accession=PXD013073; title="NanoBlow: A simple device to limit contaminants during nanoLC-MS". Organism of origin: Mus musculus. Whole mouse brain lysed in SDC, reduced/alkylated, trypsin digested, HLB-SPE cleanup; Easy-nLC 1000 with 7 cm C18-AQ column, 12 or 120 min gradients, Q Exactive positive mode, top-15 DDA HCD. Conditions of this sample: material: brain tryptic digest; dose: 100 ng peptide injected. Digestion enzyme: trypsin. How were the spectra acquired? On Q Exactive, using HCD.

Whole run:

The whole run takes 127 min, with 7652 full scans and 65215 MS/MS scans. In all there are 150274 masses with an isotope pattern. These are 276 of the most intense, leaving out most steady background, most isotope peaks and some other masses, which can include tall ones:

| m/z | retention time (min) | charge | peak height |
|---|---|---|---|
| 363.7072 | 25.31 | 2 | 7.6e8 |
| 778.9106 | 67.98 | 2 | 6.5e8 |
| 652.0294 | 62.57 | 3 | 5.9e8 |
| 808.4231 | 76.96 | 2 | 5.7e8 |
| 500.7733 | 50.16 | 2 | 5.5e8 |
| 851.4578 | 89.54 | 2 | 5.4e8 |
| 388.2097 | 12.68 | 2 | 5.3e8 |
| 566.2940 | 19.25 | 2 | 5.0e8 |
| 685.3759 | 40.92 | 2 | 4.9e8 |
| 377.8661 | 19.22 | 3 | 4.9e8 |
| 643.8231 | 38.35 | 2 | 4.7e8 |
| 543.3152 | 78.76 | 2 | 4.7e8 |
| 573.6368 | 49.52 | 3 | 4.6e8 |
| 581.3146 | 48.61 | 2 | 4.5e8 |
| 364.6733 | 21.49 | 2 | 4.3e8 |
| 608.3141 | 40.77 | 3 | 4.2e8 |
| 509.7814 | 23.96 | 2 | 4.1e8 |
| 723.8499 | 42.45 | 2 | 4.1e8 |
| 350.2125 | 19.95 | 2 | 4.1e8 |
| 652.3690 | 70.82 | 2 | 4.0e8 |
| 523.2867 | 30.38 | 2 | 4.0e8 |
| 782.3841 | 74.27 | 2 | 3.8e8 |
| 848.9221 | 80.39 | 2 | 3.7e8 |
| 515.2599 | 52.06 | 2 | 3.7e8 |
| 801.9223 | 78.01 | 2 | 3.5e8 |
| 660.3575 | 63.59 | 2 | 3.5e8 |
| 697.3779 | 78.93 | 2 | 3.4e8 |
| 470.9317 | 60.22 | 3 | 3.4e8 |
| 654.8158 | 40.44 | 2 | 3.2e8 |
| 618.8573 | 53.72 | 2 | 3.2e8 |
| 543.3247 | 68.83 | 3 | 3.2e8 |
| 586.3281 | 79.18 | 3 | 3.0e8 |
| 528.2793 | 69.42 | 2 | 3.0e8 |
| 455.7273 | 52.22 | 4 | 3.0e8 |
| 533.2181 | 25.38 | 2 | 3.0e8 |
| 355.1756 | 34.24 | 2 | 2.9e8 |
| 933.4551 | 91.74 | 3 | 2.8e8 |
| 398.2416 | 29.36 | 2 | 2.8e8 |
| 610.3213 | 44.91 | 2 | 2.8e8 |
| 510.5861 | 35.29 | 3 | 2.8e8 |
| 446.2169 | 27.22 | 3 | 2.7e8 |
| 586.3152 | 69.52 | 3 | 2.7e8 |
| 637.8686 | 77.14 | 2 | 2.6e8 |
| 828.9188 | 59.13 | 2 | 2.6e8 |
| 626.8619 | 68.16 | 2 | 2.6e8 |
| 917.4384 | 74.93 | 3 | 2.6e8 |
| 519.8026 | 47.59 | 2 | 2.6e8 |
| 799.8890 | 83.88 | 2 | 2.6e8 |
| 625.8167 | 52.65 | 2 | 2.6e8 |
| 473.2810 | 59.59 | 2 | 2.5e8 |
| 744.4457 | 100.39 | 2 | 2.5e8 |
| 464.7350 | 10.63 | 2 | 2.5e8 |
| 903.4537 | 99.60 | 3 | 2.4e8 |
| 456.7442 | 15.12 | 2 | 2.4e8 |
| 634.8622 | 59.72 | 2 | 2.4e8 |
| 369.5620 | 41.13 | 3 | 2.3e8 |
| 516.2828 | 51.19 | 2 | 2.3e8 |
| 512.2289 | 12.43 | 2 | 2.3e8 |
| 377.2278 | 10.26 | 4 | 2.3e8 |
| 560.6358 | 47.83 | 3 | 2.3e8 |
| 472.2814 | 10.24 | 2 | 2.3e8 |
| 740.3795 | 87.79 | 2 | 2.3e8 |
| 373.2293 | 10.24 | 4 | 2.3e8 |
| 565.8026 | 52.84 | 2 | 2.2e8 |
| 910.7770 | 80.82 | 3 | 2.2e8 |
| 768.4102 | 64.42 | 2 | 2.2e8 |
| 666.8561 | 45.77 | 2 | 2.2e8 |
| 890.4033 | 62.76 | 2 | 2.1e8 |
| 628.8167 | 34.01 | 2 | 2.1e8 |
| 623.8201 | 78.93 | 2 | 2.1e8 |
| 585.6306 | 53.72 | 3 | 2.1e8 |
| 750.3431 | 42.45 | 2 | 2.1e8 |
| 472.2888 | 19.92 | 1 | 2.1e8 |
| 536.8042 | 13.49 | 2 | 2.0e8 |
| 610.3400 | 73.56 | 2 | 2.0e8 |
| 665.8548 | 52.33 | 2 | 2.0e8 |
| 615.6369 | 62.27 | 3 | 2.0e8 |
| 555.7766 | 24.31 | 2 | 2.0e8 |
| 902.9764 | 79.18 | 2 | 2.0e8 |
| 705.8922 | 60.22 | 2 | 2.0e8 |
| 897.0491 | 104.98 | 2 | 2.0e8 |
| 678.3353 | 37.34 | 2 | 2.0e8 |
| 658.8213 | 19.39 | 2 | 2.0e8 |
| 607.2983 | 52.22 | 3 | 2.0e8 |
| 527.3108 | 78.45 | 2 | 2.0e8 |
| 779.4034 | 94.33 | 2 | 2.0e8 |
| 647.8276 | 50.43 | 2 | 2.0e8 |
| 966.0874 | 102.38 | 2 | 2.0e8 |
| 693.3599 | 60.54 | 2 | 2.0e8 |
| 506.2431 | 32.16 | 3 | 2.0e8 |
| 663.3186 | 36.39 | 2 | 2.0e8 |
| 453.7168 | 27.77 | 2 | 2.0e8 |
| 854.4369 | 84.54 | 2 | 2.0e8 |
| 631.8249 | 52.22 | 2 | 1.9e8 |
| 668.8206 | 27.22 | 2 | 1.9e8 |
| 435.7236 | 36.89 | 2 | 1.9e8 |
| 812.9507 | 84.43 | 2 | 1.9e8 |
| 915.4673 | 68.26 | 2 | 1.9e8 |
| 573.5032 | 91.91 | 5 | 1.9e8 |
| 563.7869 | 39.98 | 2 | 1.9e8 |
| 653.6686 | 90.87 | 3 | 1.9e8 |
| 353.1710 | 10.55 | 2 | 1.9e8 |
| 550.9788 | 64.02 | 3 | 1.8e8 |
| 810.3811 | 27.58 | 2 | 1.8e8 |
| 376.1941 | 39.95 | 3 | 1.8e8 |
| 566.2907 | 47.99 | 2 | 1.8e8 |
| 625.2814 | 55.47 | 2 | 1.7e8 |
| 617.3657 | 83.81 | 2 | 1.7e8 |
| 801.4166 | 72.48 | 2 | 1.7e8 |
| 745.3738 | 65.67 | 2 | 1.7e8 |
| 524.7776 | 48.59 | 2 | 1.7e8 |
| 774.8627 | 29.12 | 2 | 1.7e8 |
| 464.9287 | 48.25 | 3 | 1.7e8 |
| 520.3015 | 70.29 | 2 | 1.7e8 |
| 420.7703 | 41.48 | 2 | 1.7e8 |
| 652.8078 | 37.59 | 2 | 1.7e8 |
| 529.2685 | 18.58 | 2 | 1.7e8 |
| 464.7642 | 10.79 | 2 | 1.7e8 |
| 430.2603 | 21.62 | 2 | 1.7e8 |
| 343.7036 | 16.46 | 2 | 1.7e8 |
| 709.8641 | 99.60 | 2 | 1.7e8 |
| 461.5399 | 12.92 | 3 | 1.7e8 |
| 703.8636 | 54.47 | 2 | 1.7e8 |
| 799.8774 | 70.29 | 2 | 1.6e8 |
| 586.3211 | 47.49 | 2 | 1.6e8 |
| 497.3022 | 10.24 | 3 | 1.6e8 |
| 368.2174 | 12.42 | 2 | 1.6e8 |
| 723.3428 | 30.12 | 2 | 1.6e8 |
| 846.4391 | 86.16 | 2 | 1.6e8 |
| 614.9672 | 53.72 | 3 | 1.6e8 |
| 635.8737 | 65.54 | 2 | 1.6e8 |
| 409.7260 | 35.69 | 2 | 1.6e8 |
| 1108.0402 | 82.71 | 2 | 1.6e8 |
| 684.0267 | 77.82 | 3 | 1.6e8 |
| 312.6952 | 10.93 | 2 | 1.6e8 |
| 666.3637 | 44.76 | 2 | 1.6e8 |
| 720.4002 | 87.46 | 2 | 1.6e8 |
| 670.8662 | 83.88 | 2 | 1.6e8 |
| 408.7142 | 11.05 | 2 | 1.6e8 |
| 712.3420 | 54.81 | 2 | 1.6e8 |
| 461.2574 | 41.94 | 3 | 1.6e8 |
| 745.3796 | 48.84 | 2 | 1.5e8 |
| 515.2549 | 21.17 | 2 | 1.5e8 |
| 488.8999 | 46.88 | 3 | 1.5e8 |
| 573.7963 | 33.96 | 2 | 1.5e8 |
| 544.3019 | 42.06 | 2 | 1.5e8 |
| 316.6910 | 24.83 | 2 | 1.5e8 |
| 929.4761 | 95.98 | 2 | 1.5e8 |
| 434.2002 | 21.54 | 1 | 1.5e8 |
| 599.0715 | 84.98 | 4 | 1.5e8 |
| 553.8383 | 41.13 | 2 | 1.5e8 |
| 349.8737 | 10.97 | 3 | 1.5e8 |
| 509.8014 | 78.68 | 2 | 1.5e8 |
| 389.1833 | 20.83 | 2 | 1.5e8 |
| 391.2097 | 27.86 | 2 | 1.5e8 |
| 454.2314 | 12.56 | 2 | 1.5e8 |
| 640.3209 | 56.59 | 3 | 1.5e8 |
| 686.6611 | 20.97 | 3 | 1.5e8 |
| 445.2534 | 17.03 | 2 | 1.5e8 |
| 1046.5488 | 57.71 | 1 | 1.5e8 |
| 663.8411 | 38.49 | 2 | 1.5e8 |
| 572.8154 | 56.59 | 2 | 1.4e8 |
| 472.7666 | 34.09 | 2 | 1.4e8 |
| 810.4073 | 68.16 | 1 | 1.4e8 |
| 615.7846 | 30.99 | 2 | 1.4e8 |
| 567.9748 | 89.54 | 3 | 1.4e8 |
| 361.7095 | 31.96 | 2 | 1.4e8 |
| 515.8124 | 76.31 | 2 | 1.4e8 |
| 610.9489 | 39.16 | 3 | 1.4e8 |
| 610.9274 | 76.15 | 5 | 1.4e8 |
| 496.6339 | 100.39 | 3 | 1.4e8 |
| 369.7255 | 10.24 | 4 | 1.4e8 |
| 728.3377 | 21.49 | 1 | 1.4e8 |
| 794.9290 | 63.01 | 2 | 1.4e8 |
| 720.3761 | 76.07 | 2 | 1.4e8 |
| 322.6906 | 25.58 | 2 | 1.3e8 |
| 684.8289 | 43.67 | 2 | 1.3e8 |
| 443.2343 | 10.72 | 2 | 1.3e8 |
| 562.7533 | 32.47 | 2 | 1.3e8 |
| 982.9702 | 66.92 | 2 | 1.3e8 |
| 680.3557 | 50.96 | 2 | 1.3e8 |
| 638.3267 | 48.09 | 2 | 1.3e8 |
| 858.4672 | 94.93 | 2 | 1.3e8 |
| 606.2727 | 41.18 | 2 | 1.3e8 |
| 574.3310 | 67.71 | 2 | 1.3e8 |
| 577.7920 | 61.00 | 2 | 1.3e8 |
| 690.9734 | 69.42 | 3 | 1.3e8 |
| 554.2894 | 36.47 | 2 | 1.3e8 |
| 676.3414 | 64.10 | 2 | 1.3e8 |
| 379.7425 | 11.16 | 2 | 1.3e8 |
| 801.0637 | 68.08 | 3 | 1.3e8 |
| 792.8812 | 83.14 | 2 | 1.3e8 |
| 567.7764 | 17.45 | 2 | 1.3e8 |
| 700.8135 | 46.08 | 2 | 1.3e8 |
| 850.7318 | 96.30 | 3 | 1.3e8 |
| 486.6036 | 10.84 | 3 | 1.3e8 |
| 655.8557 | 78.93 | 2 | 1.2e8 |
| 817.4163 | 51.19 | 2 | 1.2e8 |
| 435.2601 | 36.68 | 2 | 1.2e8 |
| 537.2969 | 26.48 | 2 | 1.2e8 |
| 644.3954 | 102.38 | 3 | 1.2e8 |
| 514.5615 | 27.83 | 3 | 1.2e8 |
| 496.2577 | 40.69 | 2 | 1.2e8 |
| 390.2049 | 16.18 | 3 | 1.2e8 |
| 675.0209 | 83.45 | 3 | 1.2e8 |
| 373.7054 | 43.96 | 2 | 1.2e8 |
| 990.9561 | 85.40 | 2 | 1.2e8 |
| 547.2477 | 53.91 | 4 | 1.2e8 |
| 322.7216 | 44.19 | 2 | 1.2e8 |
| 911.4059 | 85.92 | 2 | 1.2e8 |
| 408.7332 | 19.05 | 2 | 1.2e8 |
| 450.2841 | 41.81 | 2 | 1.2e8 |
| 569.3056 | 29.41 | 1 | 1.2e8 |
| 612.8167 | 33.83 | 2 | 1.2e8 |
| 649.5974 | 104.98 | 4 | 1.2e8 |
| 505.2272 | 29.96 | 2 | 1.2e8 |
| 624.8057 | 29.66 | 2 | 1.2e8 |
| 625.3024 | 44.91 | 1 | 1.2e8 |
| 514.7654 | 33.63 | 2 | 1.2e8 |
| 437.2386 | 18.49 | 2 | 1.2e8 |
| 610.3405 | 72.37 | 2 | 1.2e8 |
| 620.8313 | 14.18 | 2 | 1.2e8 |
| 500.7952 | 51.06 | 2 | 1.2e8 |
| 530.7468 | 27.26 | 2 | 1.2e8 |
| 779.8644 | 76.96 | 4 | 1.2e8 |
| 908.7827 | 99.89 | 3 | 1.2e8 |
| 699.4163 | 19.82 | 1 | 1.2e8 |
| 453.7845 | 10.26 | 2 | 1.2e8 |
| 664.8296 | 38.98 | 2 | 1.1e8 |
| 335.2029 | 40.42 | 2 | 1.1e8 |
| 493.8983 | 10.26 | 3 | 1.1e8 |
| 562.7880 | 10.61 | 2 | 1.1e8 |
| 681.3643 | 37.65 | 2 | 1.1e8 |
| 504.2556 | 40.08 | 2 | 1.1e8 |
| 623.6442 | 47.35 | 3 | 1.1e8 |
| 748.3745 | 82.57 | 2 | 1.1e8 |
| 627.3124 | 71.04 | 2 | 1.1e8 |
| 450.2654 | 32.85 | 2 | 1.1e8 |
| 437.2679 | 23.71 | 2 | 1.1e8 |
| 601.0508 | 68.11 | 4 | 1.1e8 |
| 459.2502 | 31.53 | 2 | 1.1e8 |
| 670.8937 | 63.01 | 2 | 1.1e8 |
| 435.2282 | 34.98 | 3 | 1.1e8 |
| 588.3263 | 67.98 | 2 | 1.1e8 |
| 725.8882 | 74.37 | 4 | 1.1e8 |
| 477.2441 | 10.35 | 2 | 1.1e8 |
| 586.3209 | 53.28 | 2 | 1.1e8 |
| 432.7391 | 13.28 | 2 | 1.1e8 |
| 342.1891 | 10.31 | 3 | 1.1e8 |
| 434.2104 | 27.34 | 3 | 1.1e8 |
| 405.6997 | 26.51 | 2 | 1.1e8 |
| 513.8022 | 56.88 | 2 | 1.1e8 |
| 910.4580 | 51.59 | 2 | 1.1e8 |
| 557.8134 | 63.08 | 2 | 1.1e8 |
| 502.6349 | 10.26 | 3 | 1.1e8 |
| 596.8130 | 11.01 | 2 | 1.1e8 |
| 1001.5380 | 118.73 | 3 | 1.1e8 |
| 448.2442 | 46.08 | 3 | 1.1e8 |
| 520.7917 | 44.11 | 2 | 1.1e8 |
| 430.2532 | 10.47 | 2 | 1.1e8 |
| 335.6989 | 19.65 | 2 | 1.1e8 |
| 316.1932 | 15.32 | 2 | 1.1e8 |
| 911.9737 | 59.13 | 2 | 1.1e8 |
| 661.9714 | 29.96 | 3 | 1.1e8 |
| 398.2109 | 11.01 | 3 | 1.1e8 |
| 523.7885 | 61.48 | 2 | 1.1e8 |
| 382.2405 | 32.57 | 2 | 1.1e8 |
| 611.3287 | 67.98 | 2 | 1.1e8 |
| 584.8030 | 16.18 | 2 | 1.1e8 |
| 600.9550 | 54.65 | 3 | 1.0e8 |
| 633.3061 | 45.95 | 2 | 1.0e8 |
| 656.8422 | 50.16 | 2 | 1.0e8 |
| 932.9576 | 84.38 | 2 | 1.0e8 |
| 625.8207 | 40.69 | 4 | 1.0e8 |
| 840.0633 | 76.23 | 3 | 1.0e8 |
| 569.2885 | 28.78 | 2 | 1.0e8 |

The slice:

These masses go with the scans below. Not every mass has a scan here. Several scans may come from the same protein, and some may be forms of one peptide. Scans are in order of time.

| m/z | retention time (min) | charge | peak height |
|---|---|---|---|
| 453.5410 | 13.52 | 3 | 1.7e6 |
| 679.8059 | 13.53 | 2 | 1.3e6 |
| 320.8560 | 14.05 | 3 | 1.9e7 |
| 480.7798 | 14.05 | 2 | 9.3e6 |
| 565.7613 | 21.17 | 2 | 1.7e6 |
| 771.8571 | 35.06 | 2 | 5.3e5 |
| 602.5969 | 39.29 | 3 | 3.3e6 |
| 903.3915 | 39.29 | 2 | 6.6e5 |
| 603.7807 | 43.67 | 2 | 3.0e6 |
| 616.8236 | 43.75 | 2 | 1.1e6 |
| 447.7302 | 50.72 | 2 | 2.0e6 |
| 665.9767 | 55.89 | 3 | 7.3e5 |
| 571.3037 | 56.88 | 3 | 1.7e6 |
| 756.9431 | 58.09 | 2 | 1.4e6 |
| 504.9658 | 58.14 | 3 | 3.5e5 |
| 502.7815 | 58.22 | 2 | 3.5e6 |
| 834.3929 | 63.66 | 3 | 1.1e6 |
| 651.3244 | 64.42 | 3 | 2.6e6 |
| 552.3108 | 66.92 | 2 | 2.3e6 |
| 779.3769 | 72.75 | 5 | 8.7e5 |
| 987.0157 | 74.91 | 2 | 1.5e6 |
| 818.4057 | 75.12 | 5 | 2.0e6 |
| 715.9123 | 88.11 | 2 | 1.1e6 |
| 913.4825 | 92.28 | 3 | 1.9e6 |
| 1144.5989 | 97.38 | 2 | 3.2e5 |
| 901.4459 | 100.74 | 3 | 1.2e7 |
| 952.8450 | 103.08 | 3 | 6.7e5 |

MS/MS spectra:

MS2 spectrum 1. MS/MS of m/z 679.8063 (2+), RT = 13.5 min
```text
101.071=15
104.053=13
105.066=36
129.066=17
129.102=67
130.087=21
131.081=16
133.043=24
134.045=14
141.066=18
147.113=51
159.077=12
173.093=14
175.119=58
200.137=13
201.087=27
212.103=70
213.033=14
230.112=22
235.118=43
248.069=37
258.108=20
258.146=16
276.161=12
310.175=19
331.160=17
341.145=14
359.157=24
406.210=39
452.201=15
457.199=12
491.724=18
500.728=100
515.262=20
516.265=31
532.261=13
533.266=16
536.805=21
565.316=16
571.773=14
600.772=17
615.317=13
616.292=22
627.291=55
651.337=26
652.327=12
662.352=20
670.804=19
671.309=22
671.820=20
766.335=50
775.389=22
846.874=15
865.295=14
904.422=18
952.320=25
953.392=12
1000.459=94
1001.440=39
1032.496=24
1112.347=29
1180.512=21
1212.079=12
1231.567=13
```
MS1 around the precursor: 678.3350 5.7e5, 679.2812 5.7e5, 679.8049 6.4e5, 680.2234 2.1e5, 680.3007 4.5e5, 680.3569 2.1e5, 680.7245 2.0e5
Sequence: GTAEPHSASDAGMK
Reliability: 0.99
From: Lysophosphatidylserine lipase ABHD12 (Abhd12, Q99LR1)
Labelled peaks:
104.053: M immonium
129.102: y1-H2O
130.087: y1-NH3
131.081: a2
141.066: b2-H2O
147.113: y1
159.077: b2
212.103: b3-H2O
230.112: b3
331.160: a4
341.145: b4-H2O
359.157: b4
406.210: y4
452.201: y9++
491.724: y10-H2O++
500.728: y10++
600.772: y12++
670.804: prec-H2O++
671.309: prec-H2O++ isotope
766.335: y8
953.392: b10
1000.459: y10

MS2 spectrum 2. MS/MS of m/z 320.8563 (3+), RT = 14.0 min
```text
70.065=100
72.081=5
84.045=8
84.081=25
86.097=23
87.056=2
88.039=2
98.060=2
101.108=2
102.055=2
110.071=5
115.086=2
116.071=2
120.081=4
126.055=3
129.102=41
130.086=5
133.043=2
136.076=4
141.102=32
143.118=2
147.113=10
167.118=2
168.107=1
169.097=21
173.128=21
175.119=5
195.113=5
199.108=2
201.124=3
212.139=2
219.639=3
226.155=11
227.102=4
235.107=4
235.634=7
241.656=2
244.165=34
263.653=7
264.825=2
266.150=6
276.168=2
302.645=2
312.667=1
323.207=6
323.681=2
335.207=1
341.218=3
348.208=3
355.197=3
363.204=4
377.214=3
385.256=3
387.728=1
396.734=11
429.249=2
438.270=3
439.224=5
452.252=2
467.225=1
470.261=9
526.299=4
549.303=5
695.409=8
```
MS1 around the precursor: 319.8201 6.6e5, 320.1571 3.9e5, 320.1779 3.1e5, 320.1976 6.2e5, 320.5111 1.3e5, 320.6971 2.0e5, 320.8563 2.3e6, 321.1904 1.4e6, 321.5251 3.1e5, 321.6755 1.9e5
Sequence: AKPPPEPPK
Reliability: 0.85
Close rivals: PAPPKPEPK, 0.10
From: Coiled-coil domain-containing protein 87 (Ccdc87, Q8CDL9)
Labelled peaks (top candidate):
70.065: P immonium
84.045: E-H2O immonium
84.081: K-NH3 immonium
101.108: K immonium
102.055: E immonium
129.102: y1-H2O
130.086: y1-NH3
147.113: y1
226.155: y2-H2O
235.634: y4++
244.165: y2
323.207: y3-H2O
323.681: y6-H2O++
341.218: y3
377.214: b4-NH3
452.252: y4-H2O
470.261: y4
549.303: y5-H2O

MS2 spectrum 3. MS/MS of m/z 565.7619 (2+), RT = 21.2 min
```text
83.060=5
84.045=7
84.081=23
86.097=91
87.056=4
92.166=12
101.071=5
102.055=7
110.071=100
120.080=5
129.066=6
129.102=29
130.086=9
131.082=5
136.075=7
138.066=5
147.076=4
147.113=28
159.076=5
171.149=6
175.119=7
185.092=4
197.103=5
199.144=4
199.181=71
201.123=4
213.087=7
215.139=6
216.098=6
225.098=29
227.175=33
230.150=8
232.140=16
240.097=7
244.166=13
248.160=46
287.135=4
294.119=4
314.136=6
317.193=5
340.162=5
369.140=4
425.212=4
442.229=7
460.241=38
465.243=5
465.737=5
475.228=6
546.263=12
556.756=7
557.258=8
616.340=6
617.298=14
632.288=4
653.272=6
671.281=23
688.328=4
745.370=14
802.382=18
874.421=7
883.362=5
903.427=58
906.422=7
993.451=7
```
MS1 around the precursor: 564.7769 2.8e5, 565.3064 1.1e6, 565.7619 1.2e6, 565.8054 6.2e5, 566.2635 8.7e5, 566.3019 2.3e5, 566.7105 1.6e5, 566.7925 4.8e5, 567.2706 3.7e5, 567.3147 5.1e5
Sequence: HSSLMDPDTK
Reliability: 0.99
From: Actin-related protein 2/3 complex subunit 3 (Arpc3, Q9JM76)
Labelled peaks:
84.081: K-NH3 immonium
86.097: L/I immonium
110.071: H immonium
129.102: y1-H2O
130.086: y1-NH3
147.113: y1
185.092: internal-DP-CO
197.103: a2
201.123: internal-SL
213.087: internal-DP
225.098: b2
230.150: y2-H2O
248.160: y2
294.119: b3-H2O
314.136: internal-PDT
425.212: b4
442.229: y4-H2O
460.241: y4
556.756: prec-H2O++
557.258: prec-H2O++ isotope
653.272: b6-H2O
671.281: b6
883.362: b8
906.422: y8
993.451: y9

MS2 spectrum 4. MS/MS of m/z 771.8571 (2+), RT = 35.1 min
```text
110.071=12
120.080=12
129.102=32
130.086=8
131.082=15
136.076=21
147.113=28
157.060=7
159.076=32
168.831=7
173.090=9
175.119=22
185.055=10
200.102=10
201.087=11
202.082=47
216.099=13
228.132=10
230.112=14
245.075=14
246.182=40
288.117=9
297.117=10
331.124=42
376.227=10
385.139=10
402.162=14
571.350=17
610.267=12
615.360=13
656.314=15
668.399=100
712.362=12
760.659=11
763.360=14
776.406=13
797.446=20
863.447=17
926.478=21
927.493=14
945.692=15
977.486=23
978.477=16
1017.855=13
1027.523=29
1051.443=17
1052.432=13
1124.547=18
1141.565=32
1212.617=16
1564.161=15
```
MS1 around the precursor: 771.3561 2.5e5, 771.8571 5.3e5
Sequence: SAEDYNSSNTLN[Deamidated]VK
Reliability: 0.90
Close rivals: SAEDYNSSN[Deamidated]TLNVK, 0.10
From: Serine/threonine-protein kinase PAK 1 (Pak1, O88643)
Labelled peaks (top candidate):
129.102: y1-H2O
130.086: y1-NH3
131.082: a2
136.076: Y immonium
147.113: y1
159.076: b2
246.182: y2
288.117: b3
385.139: b4-H2O
776.406: y7
863.447: y8
977.486: y9

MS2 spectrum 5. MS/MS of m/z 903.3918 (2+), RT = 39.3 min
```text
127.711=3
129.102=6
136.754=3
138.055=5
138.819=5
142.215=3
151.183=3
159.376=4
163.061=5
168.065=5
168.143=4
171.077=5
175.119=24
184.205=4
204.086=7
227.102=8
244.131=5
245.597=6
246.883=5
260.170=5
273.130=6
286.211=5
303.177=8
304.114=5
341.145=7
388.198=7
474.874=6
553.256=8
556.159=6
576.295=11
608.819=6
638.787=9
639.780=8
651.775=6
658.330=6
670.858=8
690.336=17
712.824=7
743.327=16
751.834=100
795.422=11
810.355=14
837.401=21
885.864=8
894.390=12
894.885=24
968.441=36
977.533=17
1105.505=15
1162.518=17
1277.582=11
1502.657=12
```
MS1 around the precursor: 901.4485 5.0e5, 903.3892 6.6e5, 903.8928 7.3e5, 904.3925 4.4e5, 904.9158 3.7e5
Sequence: STDPENGHMFNC[Carbamidomethyl]IQR
Reliability: 0.99
From: Glutathione S-transferase 3, mitochondrial (Mgst3, Q9CPU4)
Labelled peaks:
171.077: b2-H2O
175.119: y1
227.102: internal-PE
303.177: y2
304.114: b3
341.145: internal-PEN
553.256: y8++
576.295: y4
638.787: y10++
690.336: y5
743.327: y12-NH3++
751.834: y12++
837.401: y6
894.390: prec-H2O++
894.885: prec-NH3++
968.441: y7
1105.505: y8
1162.518: y9
1502.657: y12

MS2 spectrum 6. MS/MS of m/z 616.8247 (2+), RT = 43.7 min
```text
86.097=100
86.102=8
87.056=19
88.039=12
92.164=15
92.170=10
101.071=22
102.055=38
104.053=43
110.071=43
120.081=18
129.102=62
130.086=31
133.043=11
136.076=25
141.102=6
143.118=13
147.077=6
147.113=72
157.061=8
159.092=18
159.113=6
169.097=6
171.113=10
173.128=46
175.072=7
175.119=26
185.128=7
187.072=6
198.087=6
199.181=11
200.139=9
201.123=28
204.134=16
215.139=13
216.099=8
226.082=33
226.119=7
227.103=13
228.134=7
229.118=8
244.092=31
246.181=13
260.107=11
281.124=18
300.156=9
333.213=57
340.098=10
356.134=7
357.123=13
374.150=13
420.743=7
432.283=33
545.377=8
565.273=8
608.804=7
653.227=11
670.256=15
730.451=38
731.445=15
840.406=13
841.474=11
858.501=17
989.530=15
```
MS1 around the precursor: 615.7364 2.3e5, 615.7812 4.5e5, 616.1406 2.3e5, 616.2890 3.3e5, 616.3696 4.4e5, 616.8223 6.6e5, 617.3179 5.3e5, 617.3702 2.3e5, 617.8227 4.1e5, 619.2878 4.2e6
Sequence: ENMQNAIVSVK
Reliability: 0.99
From: Inactive phospholipase C-like protein 1 (Plcl1, Q3USB7)
Labelled peaks:
86.097: L/I immonium
87.056: N immonium
101.071: Q immonium
102.055: a1
104.053: M immonium
129.102: y1-H2O
130.086: y1-NH3
147.113: y1
185.128: internal-AI
216.099: a2
226.082: b2-H2O
244.092: b2
246.181: y2
260.107: internal-MQ
333.213: y3
357.123: b3-H2O
374.150: internal-NMQ
432.283: y4
670.256: b6-H2O
730.451: y7
841.474: y8-NH3
858.501: y8
989.530: y9

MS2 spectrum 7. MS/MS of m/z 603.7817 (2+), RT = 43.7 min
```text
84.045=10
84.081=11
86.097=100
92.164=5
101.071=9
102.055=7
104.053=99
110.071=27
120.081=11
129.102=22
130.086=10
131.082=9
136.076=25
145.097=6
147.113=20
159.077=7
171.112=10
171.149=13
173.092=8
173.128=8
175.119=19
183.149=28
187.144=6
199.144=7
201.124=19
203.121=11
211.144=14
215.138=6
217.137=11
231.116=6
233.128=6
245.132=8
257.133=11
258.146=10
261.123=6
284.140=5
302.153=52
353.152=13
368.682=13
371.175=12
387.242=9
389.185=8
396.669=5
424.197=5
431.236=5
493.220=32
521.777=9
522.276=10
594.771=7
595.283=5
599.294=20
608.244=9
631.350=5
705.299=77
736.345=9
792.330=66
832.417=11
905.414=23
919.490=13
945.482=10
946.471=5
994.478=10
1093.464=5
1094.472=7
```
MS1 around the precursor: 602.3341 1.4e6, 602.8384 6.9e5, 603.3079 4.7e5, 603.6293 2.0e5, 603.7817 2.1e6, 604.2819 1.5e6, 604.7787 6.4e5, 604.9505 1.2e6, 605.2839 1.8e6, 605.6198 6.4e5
Sequence: LGMLSPDGTC[Carbamidomethyl]R
Reliability: 0.99
From: Fatty acid synthase (Fasn, P19096)
Labelled peaks:
86.097: L/I immonium
104.053: M immonium
131.082: internal-GT-CO
159.077: internal-GT
171.112: b2
173.128: internal-LS-CO
175.119: y1
201.124: internal-LS
217.137: internal-ML-CO
245.132: internal-ML
284.140: b3-H2O
302.153: b3
353.152: y6++
389.185: internal-GMLS
396.669: y7++
493.220: y4
608.244: y5
705.299: y6
792.330: y7
905.414: y8

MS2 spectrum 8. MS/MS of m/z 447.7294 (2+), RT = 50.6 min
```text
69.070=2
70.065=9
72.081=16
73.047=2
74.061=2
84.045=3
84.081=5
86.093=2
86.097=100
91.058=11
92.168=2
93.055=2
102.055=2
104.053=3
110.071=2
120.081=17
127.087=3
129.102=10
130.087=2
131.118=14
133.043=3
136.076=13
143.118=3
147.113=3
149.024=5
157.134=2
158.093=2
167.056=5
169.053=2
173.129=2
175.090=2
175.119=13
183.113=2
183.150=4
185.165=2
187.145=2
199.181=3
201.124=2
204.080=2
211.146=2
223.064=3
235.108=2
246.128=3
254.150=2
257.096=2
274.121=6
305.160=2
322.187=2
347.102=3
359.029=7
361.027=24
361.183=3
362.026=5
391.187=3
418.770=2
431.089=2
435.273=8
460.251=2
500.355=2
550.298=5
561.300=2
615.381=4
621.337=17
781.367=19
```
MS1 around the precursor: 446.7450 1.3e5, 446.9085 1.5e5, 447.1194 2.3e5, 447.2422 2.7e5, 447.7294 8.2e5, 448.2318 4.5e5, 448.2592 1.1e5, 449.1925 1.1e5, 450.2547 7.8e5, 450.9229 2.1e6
Sequence: IC[Carbamidomethyl]ADLFR
Reliability: 0.65
Close rivals: LC[Carbamidomethyl]ADLFR, 0.30
From: Mitochondrial proton/calcium exchanger protein (Letm1, Q9Z2I0) (or a close relative)
Labelled peaks (top candidate):
86.097: L/I immonium
120.081: F immonium
133.043: C(cam) immonium
158.093: y1-NH3
175.119: y1
246.128: a2
274.121: b2
305.160: y2-NH3
322.187: y2
347.102: internal-C[Carbamidomethyl]AD
391.187: y6++
435.273: y3
550.298: y4
621.337: y5
781.367: y6

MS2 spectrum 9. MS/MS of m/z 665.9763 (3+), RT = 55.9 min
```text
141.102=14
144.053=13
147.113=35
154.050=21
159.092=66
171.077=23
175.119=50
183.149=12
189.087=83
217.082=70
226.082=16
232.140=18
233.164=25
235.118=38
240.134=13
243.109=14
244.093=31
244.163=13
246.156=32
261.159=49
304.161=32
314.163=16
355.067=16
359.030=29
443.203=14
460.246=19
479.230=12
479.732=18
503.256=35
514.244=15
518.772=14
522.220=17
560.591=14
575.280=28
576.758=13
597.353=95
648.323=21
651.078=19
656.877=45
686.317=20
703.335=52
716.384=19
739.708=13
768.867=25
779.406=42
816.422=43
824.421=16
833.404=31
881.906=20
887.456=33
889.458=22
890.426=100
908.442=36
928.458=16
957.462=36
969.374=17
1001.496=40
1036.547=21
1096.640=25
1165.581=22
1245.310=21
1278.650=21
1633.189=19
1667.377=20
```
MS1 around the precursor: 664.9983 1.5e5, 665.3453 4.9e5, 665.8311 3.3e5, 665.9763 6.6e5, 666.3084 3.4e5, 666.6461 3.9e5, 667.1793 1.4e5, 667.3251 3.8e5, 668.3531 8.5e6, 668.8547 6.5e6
Sequence: SENEEELEKELYQEAR
Reliability: 0.99
From: Metaxin-1 (Mtx1, P47802)
Labelled peaks:
175.119: y1
189.087: a2
217.082: b2
246.156: y2
503.256: y4
518.772: y8++
768.867: y12++
779.406: y6
833.404: y13++
881.906: y14-NH3++
890.426: y14++
908.442: y7
1036.547: y8
1165.581: y9
1278.650: y10

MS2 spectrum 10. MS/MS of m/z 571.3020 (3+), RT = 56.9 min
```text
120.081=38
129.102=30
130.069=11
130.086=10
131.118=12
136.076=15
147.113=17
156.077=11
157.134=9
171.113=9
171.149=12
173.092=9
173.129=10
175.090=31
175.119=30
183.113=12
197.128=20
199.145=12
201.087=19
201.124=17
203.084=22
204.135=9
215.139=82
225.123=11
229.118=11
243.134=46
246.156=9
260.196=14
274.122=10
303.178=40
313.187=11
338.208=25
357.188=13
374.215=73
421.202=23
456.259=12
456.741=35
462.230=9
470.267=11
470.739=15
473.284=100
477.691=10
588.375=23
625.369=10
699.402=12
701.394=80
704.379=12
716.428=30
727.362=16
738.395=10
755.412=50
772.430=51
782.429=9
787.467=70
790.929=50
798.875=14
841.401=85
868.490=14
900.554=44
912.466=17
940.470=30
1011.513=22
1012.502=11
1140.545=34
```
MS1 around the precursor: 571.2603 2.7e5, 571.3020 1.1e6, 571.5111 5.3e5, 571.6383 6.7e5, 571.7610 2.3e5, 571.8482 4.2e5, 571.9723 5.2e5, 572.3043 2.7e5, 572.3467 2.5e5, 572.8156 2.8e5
Sequence: MAGVRPDNVAEVVAGAR
Reliability: 0.99
From: Kelch repeat and BTB domain-containing protein 11 (Kbtbd11, Q8BNW9)
Labelled peaks:
171.113: internal-VA
171.149: internal-VV-CO
173.092: internal-AE-CO
175.090: a2
175.119: y1
199.145: internal-VV
201.087: internal-AE
201.124: internal-EV-CO
203.084: b2
229.118: internal-EV
246.156: y2
303.178: y3
357.188: y4-NH3
374.215: y4
421.202: b8++
456.259: y5-NH3
462.230: b9-NH3++
470.739: b9++
473.284: y5
701.394: y7
727.362: b7
755.412: y15++
772.430: y8
790.929: y16++
841.401: b8
912.466: a9
940.470: b9
1011.513: b10
1140.545: b11

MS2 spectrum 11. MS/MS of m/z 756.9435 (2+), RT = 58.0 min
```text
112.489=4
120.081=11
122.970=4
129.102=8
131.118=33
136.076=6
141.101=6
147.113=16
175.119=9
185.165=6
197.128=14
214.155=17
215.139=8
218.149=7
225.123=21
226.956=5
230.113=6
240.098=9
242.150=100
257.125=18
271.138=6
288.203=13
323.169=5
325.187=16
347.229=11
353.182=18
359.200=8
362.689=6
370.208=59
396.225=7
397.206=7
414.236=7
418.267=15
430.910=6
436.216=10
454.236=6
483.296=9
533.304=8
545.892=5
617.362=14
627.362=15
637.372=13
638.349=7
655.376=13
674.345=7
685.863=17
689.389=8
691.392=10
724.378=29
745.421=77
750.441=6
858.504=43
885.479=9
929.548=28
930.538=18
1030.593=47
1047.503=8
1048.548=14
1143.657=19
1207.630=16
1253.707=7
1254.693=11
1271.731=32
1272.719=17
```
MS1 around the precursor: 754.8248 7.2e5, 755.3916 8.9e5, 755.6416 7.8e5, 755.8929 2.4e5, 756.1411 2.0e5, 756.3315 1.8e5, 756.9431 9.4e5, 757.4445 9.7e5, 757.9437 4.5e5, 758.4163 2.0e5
Sequence: IQQLTALGAAQATVK
Reliability: 0.99
From: Prefoldin subunit 5 (Pfdn5, Q9WU28)
Labelled peaks:
129.102: y1-H2O
147.113: y1
197.128: internal-LT-H2O
214.155: a2
215.139: internal-LT
225.123: b2-NH3
242.150: b2
257.125: internal-QQ
271.138: internal-AAQ
347.229: y3
353.182: b3-NH3
370.208: b3
414.236: internal-QLTA
418.267: y4
483.296: b4
617.362: y6
627.362: y13-H2O++
637.372: b6-H2O
638.349: b6-NH3
655.376: b6
691.392: y14-H2O++
745.421: y8
858.504: y9
929.548: y10
1030.593: y11
1271.731: y13

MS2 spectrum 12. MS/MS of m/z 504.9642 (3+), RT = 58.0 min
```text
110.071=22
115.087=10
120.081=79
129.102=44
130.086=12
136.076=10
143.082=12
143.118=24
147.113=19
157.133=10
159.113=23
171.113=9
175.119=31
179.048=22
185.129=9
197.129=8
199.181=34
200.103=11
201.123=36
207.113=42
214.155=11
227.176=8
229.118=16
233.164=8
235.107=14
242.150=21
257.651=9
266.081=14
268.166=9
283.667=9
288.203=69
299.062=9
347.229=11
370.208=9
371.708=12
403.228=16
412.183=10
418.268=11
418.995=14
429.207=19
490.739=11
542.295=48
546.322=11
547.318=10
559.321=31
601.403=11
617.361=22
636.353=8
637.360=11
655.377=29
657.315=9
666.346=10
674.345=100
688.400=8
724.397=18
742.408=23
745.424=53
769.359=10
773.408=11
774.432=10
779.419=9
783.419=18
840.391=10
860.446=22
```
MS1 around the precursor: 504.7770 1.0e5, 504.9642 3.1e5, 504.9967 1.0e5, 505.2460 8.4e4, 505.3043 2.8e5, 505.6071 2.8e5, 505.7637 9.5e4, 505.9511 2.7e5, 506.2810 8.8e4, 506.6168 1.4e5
The same neutral mass as scan 11, at another charge and at about the same time. Shared peaks include that scan's b2, b3, b6, y1, y3, y4, y6 and y8.
Sequence: IQQLTALGAAQATVK
Reliability: 0.99
From: Prefoldin subunit 5 (Pfdn5, Q9WU28)
Labelled peaks:
129.102: y1-H2O
130.086: y1-NH3
147.113: y1
200.103: internal-GAA
201.123: y4-NH3++
214.155: a2
242.150: b2
347.229: y3
370.208: b3
418.268: y4
546.322: y5
617.361: y6
655.377: b6
688.400: y7
745.424: y8

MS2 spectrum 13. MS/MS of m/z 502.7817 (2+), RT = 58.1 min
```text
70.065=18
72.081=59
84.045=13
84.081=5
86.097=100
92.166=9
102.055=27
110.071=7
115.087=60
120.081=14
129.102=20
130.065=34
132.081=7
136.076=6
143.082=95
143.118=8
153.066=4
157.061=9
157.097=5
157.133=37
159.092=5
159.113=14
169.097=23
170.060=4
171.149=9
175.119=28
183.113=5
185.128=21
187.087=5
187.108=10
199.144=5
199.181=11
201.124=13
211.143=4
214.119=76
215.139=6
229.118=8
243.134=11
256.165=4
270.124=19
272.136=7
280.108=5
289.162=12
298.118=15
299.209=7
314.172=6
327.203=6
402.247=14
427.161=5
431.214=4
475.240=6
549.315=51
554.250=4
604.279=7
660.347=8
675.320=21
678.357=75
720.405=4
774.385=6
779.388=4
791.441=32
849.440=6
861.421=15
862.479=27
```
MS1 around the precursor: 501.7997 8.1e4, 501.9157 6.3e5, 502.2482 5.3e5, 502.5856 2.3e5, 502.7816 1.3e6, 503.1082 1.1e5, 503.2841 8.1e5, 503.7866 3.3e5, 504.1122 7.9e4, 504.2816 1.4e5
Sequence: AAALEFLNR
Reliability: 0.99
From: Stress-induced-phosphoprotein 1 (Stip1, Q60864)
Labelled peaks:
84.045: E-H2O immonium
86.097: L/I immonium
102.055: E immonium
115.087: a2
120.081: F immonium
143.082: b2
157.133: internal-AL-CO
175.119: y1
185.128: internal-AL
214.119: b3
215.139: internal-LE-CO
243.134: internal-LE
256.165: internal-AAL
272.136: y2-NH3
289.162: y2
299.209: a4
314.172: internal-ALE
327.203: b4
402.247: y3
549.315: y4
660.347: y5-H2O
678.357: y5
791.441: y6
862.479: y7
Probably mixed in: EWEVVSVAEYHR (3+), giving y3 475.240, y5 675.320, y6 774.385, y7 861.421

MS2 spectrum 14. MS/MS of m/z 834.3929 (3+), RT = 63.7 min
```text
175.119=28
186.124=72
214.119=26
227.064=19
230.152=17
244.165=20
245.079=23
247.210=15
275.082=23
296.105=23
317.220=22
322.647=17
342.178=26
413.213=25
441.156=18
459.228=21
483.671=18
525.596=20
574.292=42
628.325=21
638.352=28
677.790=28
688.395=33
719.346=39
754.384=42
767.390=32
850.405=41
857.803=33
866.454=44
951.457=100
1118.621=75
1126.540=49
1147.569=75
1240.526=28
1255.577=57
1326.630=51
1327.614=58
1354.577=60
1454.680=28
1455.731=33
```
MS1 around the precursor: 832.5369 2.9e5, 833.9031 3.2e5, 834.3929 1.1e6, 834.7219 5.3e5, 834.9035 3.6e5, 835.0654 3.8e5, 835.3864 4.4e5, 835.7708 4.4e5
Sequence: ARPSDQVYC[Carbamidomethyl]YNPVTDSWSTVR
Reliability: 0.90
From: Kelch repeat and BTB domain-containing protein 11 (Kbtbd11, Q8BNW9)
Labelled peaks:
175.119: y1
459.228: b8++
574.292: y10++
677.790: b11++
754.384: b7
850.405: y7
951.457: y8
1147.569: y10
1240.526: b10
1354.577: b11

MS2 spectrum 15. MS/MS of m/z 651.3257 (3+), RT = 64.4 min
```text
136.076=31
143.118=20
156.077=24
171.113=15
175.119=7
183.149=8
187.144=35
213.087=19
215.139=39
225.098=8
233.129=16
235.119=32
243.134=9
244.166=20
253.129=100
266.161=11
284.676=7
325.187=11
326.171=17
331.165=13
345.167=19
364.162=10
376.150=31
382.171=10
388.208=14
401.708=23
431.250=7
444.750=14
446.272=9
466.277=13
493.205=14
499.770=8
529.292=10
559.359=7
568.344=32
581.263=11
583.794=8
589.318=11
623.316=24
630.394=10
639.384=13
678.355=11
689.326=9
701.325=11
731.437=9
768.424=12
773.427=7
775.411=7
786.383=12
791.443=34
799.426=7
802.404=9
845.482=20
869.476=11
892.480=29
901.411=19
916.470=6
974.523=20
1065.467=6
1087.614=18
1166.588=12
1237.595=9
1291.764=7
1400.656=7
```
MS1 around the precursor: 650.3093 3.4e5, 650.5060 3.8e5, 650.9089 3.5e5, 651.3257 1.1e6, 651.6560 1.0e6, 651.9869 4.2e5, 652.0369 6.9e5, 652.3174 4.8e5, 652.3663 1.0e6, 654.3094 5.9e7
Sequence: no reliable match

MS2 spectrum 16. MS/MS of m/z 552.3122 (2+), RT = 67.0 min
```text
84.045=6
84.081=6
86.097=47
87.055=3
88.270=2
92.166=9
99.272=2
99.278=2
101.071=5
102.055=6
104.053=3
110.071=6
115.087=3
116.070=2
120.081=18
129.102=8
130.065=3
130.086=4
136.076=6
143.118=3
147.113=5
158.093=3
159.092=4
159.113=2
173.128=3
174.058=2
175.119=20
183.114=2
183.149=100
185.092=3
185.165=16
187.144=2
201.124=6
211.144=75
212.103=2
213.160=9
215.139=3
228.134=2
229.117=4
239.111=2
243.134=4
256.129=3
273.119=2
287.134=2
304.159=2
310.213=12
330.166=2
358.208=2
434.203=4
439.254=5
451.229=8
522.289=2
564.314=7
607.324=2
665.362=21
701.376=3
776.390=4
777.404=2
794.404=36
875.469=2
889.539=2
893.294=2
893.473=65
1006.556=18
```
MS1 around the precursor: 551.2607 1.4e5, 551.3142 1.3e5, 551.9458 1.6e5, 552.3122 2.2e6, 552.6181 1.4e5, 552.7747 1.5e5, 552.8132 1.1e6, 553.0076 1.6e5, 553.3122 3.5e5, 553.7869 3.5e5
Sequence: PLVETIFER
Reliability: 0.99
From: Kinesin-like protein KIF2A (Kif2a, P28740)
Labelled peaks:
84.045: E-H2O immonium
86.097: L/I immonium
102.055: E immonium
120.081: F immonium
158.093: y1-NH3
175.119: y1
183.149: a2
185.165: internal-LV-CO
187.144: internal-TI-CO
201.124: internal-VE-CO
211.144: b2
213.160: internal-LV
215.139: internal-TI
229.117: internal-VE
287.134: y2-NH3
304.159: y2
310.213: b3
330.166: internal-VET
434.203: y3-NH3
439.254: b4
451.229: y3
522.289: b5-H2O
564.314: y4
665.362: y5
776.390: y6-H2O
794.404: y6
875.469: y7-H2O
893.473: y7
1006.556: y8

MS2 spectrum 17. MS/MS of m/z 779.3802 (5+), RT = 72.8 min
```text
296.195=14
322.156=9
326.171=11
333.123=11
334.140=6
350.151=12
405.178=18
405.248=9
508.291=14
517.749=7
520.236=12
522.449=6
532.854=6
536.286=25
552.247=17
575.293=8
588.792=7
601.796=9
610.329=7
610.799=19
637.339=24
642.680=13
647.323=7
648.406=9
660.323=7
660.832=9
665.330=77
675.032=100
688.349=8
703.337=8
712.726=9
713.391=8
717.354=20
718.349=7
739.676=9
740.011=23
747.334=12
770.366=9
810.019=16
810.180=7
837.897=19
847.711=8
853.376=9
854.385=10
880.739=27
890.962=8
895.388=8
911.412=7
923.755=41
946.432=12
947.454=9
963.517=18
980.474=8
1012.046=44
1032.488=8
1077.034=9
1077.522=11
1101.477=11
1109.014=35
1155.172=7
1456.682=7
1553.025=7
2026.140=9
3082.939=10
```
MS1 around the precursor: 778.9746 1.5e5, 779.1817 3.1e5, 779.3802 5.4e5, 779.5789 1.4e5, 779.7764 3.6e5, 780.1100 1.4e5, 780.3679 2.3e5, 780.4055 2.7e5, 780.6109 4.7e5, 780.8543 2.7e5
Sequence: SPSPTVHASSTPAVNIQPDIAGGWDWHTKPGGFGM[Oxidation]GSK via the M+2 peak
Reliability: 0.35
Close rivals: SPSPTVHASSTPAVNIQPDIAGGWDWHTKP[Oxidation]GGFGMGSK via the M+2 peak, 0.20
From: Auxilin (Dnajc6, Q80TZ3), if the peptide is right
Labelled peaks (top candidate):
517.749: b11-H2O++
601.796: b13-H2O++
610.799: b13++
703.337: y13++
717.354: b15++
739.676: y21+++
740.011: y21+++ isotope
946.432: y18++
1109.014: y21++

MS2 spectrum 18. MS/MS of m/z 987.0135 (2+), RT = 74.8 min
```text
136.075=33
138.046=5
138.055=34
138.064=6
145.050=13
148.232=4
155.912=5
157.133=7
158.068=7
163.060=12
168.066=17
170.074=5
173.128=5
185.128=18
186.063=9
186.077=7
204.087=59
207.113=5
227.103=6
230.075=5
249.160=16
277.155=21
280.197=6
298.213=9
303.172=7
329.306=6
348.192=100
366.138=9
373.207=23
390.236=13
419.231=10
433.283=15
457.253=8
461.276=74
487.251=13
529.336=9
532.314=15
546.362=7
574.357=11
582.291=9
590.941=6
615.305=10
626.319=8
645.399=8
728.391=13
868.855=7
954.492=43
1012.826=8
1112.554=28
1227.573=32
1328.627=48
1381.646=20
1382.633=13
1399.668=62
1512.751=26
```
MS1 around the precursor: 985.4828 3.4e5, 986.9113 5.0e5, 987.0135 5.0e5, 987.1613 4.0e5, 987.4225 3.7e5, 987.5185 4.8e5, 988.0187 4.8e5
Sequence: ALYLIATN[Deamidated]GTPELQNPEK
Reliability: 0.99
From: Serine/threonine-protein kinase PAK 1 (Pak1, O88643) (or a close relative)
Labelled peaks:
136.075: Y immonium
157.133: a2
185.128: b2
227.103: internal-PE
249.160: internal-LY-CO
277.155: internal-LY
298.213: internal-LIA
348.192: b3
373.207: y3
390.236: internal-LYL
433.283: a4
461.276: b4
487.251: y4
546.362: a5
574.357: b5
582.291: internal-PELQN
615.305: y5
645.399: b6
728.391: y6
954.492: y8
1112.554: y10
1227.573: y11
1328.627: y12
1381.646: y13-H2O
1382.633: y13-NH3
1399.668: y13
1512.751: y14

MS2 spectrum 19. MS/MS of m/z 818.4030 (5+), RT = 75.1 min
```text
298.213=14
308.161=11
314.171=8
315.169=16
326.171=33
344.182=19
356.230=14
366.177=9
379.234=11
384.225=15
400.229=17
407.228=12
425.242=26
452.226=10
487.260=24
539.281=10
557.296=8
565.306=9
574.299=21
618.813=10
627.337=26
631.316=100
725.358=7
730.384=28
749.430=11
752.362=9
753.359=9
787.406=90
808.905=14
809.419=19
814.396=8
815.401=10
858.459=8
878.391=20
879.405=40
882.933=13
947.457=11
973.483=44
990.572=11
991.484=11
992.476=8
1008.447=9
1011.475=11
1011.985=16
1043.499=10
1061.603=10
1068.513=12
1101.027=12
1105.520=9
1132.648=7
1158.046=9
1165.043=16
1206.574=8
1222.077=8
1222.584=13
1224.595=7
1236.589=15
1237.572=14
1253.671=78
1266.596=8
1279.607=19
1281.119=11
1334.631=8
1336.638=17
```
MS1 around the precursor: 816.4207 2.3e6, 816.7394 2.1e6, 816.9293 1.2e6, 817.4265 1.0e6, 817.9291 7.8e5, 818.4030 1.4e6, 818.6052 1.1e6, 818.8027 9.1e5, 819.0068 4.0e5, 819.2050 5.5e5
Sequence: ELTVNPAAAGDVHPIMHHPPSQIDDLETQWGVGSSPQR via the M+1 peak
Reliability: 0.75
Close rivals: ELTVNPAAAGDVHPIMHHPPSQ[Deamidated]IDDLETQWGVGSSPQR, 0.10
From: Kinesin-like protein KIF2A (Kif2a, P28740), if the peptide is right
Labelled peaks (top candidate):
326.171: b3-H2O
344.182: b3
400.229: y3
425.242: b4-H2O
487.260: y4
539.281: b5-H2O
557.296: b5
574.299: y5
631.316: y6
730.384: y7
787.406: y8
808.905: b16++
973.483: y9

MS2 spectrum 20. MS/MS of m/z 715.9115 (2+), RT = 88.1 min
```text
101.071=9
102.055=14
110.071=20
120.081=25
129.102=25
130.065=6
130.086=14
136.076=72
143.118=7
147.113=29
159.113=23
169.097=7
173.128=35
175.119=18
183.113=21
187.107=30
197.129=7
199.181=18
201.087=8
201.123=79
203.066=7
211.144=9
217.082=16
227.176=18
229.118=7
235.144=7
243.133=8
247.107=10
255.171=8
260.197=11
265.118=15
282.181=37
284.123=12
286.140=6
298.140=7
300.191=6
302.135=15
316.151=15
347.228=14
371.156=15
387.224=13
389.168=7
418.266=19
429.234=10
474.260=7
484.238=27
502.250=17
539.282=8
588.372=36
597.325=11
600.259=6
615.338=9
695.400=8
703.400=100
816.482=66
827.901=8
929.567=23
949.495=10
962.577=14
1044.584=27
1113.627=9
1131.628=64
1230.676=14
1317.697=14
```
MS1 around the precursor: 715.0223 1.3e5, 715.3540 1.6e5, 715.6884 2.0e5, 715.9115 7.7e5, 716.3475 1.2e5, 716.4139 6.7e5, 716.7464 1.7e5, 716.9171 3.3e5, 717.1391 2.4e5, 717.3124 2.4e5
Sequence: ISVSDLIN[Deamidated]GIASLK
Reliability: 0.99
From: Leukocyte surface antigen CD47 (Cd47, A0A2R8W6P0)
Labelled peaks:
129.102: y1-H2O
130.086: y1-NH3
147.113: y1
159.113: internal-SV-CO
169.097: internal-SV-H2O
173.128: a2
183.113: b2-H2O
187.107: internal-SV
199.181: internal-LI-CO
201.123: b2
203.066: internal-SD
227.176: internal-LI
229.118: internal-DL
260.197: y2
282.181: b3-H2O
284.123: internal-VSD-H2O
286.140: internal-IN[Deamidated]G
298.140: internal-SDL-H2O
300.191: b3
302.135: internal-VSD
316.151: internal-SDL
347.228: y3
387.224: b4
389.168: internal-SVSD
418.266: y4
429.234: internal-SDLI
484.238: b5-H2O
502.250: b5
588.372: y6
597.325: b6-H2O
615.338: b6
703.400: y7
816.482: y8
929.567: y9
1044.584: y10
1131.628: y11

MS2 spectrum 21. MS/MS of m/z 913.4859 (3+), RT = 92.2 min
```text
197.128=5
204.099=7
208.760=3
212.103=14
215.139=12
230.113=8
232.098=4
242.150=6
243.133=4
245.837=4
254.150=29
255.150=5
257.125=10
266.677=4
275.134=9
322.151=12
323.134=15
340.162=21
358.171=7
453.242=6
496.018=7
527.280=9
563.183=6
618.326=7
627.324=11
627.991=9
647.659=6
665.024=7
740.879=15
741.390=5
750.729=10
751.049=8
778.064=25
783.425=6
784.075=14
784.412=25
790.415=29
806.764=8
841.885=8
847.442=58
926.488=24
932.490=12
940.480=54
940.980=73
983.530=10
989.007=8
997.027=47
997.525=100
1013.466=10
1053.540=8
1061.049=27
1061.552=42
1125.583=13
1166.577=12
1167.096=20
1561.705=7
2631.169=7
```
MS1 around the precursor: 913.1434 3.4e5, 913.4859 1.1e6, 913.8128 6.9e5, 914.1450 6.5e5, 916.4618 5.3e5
Sequence: no confident match

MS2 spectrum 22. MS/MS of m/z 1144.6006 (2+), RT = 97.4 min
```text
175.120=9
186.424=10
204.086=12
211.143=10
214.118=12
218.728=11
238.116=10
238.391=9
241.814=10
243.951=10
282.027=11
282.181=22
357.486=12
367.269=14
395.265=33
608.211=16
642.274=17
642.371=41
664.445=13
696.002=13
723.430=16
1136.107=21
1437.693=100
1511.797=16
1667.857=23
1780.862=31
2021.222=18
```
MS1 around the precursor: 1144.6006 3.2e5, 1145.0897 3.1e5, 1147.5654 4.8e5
Sequence: IPALLNTQPMLQLEYTATDR
Reliability: 0.90
From: Fatty acid synthase (Fasn, P19096)
Labelled peaks:
175.120: y1
211.143: b2
282.181: b3
367.269: a4
395.265: b4
723.430: b7
1136.107: prec-NH3++
1437.693: y12
1780.862: y15

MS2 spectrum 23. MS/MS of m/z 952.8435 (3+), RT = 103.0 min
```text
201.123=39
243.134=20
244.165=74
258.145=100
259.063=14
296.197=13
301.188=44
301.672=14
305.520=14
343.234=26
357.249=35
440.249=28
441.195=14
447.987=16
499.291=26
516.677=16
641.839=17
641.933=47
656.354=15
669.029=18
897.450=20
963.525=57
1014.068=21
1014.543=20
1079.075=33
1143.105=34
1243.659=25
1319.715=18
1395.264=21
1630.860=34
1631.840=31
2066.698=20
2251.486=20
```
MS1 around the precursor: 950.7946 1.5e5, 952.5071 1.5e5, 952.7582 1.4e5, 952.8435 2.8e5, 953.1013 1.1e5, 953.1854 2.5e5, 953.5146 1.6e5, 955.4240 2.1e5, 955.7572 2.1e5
Sequence: SLGLSLEETPVVFENVSFHQATILPK via the M+1 peak
Reliability: 0.60
Close rivals: SLGLSLEETPVVFEN[Deamidated]VSFHQATILPK, 0.10
From: Fatty acid synthase (Fasn, P19096), if the peptide is right
Labelled peaks (top candidate):
201.123: b2
243.134: internal-LE
244.165: y2
258.145: b3
296.197: internal-PVV
357.249: y3
440.249: b5-H2O
963.525: y17++
1014.068: y18++
1143.105: y20++
1630.860: y14

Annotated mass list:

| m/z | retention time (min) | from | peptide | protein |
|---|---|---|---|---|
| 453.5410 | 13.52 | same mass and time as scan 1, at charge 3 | GTAEPHSASDAGMK | Abhd12 |
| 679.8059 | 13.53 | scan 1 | GTAEPHSASDAGMK | Abhd12 |
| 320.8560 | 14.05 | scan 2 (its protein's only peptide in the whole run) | AKPPPEPPK | Ccdc87 (rests on one peptide) |
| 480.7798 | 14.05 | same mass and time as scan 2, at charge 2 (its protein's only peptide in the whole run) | AKPPPEPPK | Ccdc87 (rests on one peptide) |
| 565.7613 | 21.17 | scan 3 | HSSLMDPDTK | Arpc3 |
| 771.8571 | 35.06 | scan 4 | SAEDYNSSNTLN[Deamidated]VK (site uncertain) | Pak1 |
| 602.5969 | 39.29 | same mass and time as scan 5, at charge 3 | STDPENGHMFNC[Carbamidomethyl]IQR | Mgst3 |
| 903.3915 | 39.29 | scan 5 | STDPENGHMFNC[Carbamidomethyl]IQR | Mgst3 |
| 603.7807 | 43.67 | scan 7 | LGMLSPDGTC[Carbamidomethyl]R | Fasn |
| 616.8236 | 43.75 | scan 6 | ENMQNAIVSVK | Plcl1 |
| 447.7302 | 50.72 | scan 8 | IC[Carbamidomethyl]ADLFR (I or L uncertain) | Letm1 (or a close relative) |
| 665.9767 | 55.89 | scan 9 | SENEEELEKELYQEAR | Mtx1 |
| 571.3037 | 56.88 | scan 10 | MAGVRPDNVAEVVAGAR | Kbtbd11 |
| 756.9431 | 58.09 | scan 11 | IQQLTALGAAQATVK | Pfdn5 |
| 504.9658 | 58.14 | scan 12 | IQQLTALGAAQATVK | Pfdn5 |
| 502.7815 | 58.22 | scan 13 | AAALEFLNR | Stip1 |
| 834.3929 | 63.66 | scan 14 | ARPSDQVYC[Carbamidomethyl]YNPVTDSWSTVR | Kbtbd11 |
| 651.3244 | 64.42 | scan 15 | not assigned | - |
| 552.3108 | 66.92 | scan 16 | PLVETIFER | Kif2a |
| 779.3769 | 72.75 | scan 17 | SPSPTVHASSTPAVNIQPDIAGGWDWHTKPGGFGM[Oxidation]GSK via the M+2 peak (only a guess) | Dnajc6, if the peptide is right |
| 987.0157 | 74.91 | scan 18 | ALYLIATN[Deamidated]GTPELQNPEK | Pak1 (or a close relative) |
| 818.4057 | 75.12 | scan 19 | ELTVNPAAAGDVHPIMHHPPSQIDDLETQWGVGSSPQR via the M+1 peak (uncertain) | Kif2a, if the peptide is right |
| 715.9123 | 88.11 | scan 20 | ISVSDLIN[Deamidated]GIASLK | Cd47 |
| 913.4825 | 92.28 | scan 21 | not assigned | - |
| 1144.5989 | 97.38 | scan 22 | IPALLNTQPMLQLEYTATDR | Fasn |
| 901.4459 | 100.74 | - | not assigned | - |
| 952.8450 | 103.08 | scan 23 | SLGLSLEETPVVFENVSFHQATILPK via the M+1 peak (uncertain) | Fasn, if the peptide is right |

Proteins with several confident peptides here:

- Scans 4 and 18: 2 peptides of Serine/threonine-protein kinase PAK 1 (Pak1, O88643). These scans cover residues 149-162 and 472-489 of its 545 residues. 1 of the peptides could also come from a close relative.
- Scans 7 and 22: 2 peptides of Fatty acid synthase (Fasn, P19096). These scans cover residues 203-213 and 1251-1270 of its 2504 residues. Scan 23 may belong here too.
- Scans 10 and 14: 2 peptides of Kelch repeat and BTB domain-containing protein 11 (Kbtbd11, Q8BNW9). These scans cover residues 202-218 and 382-402 of its 633 residues.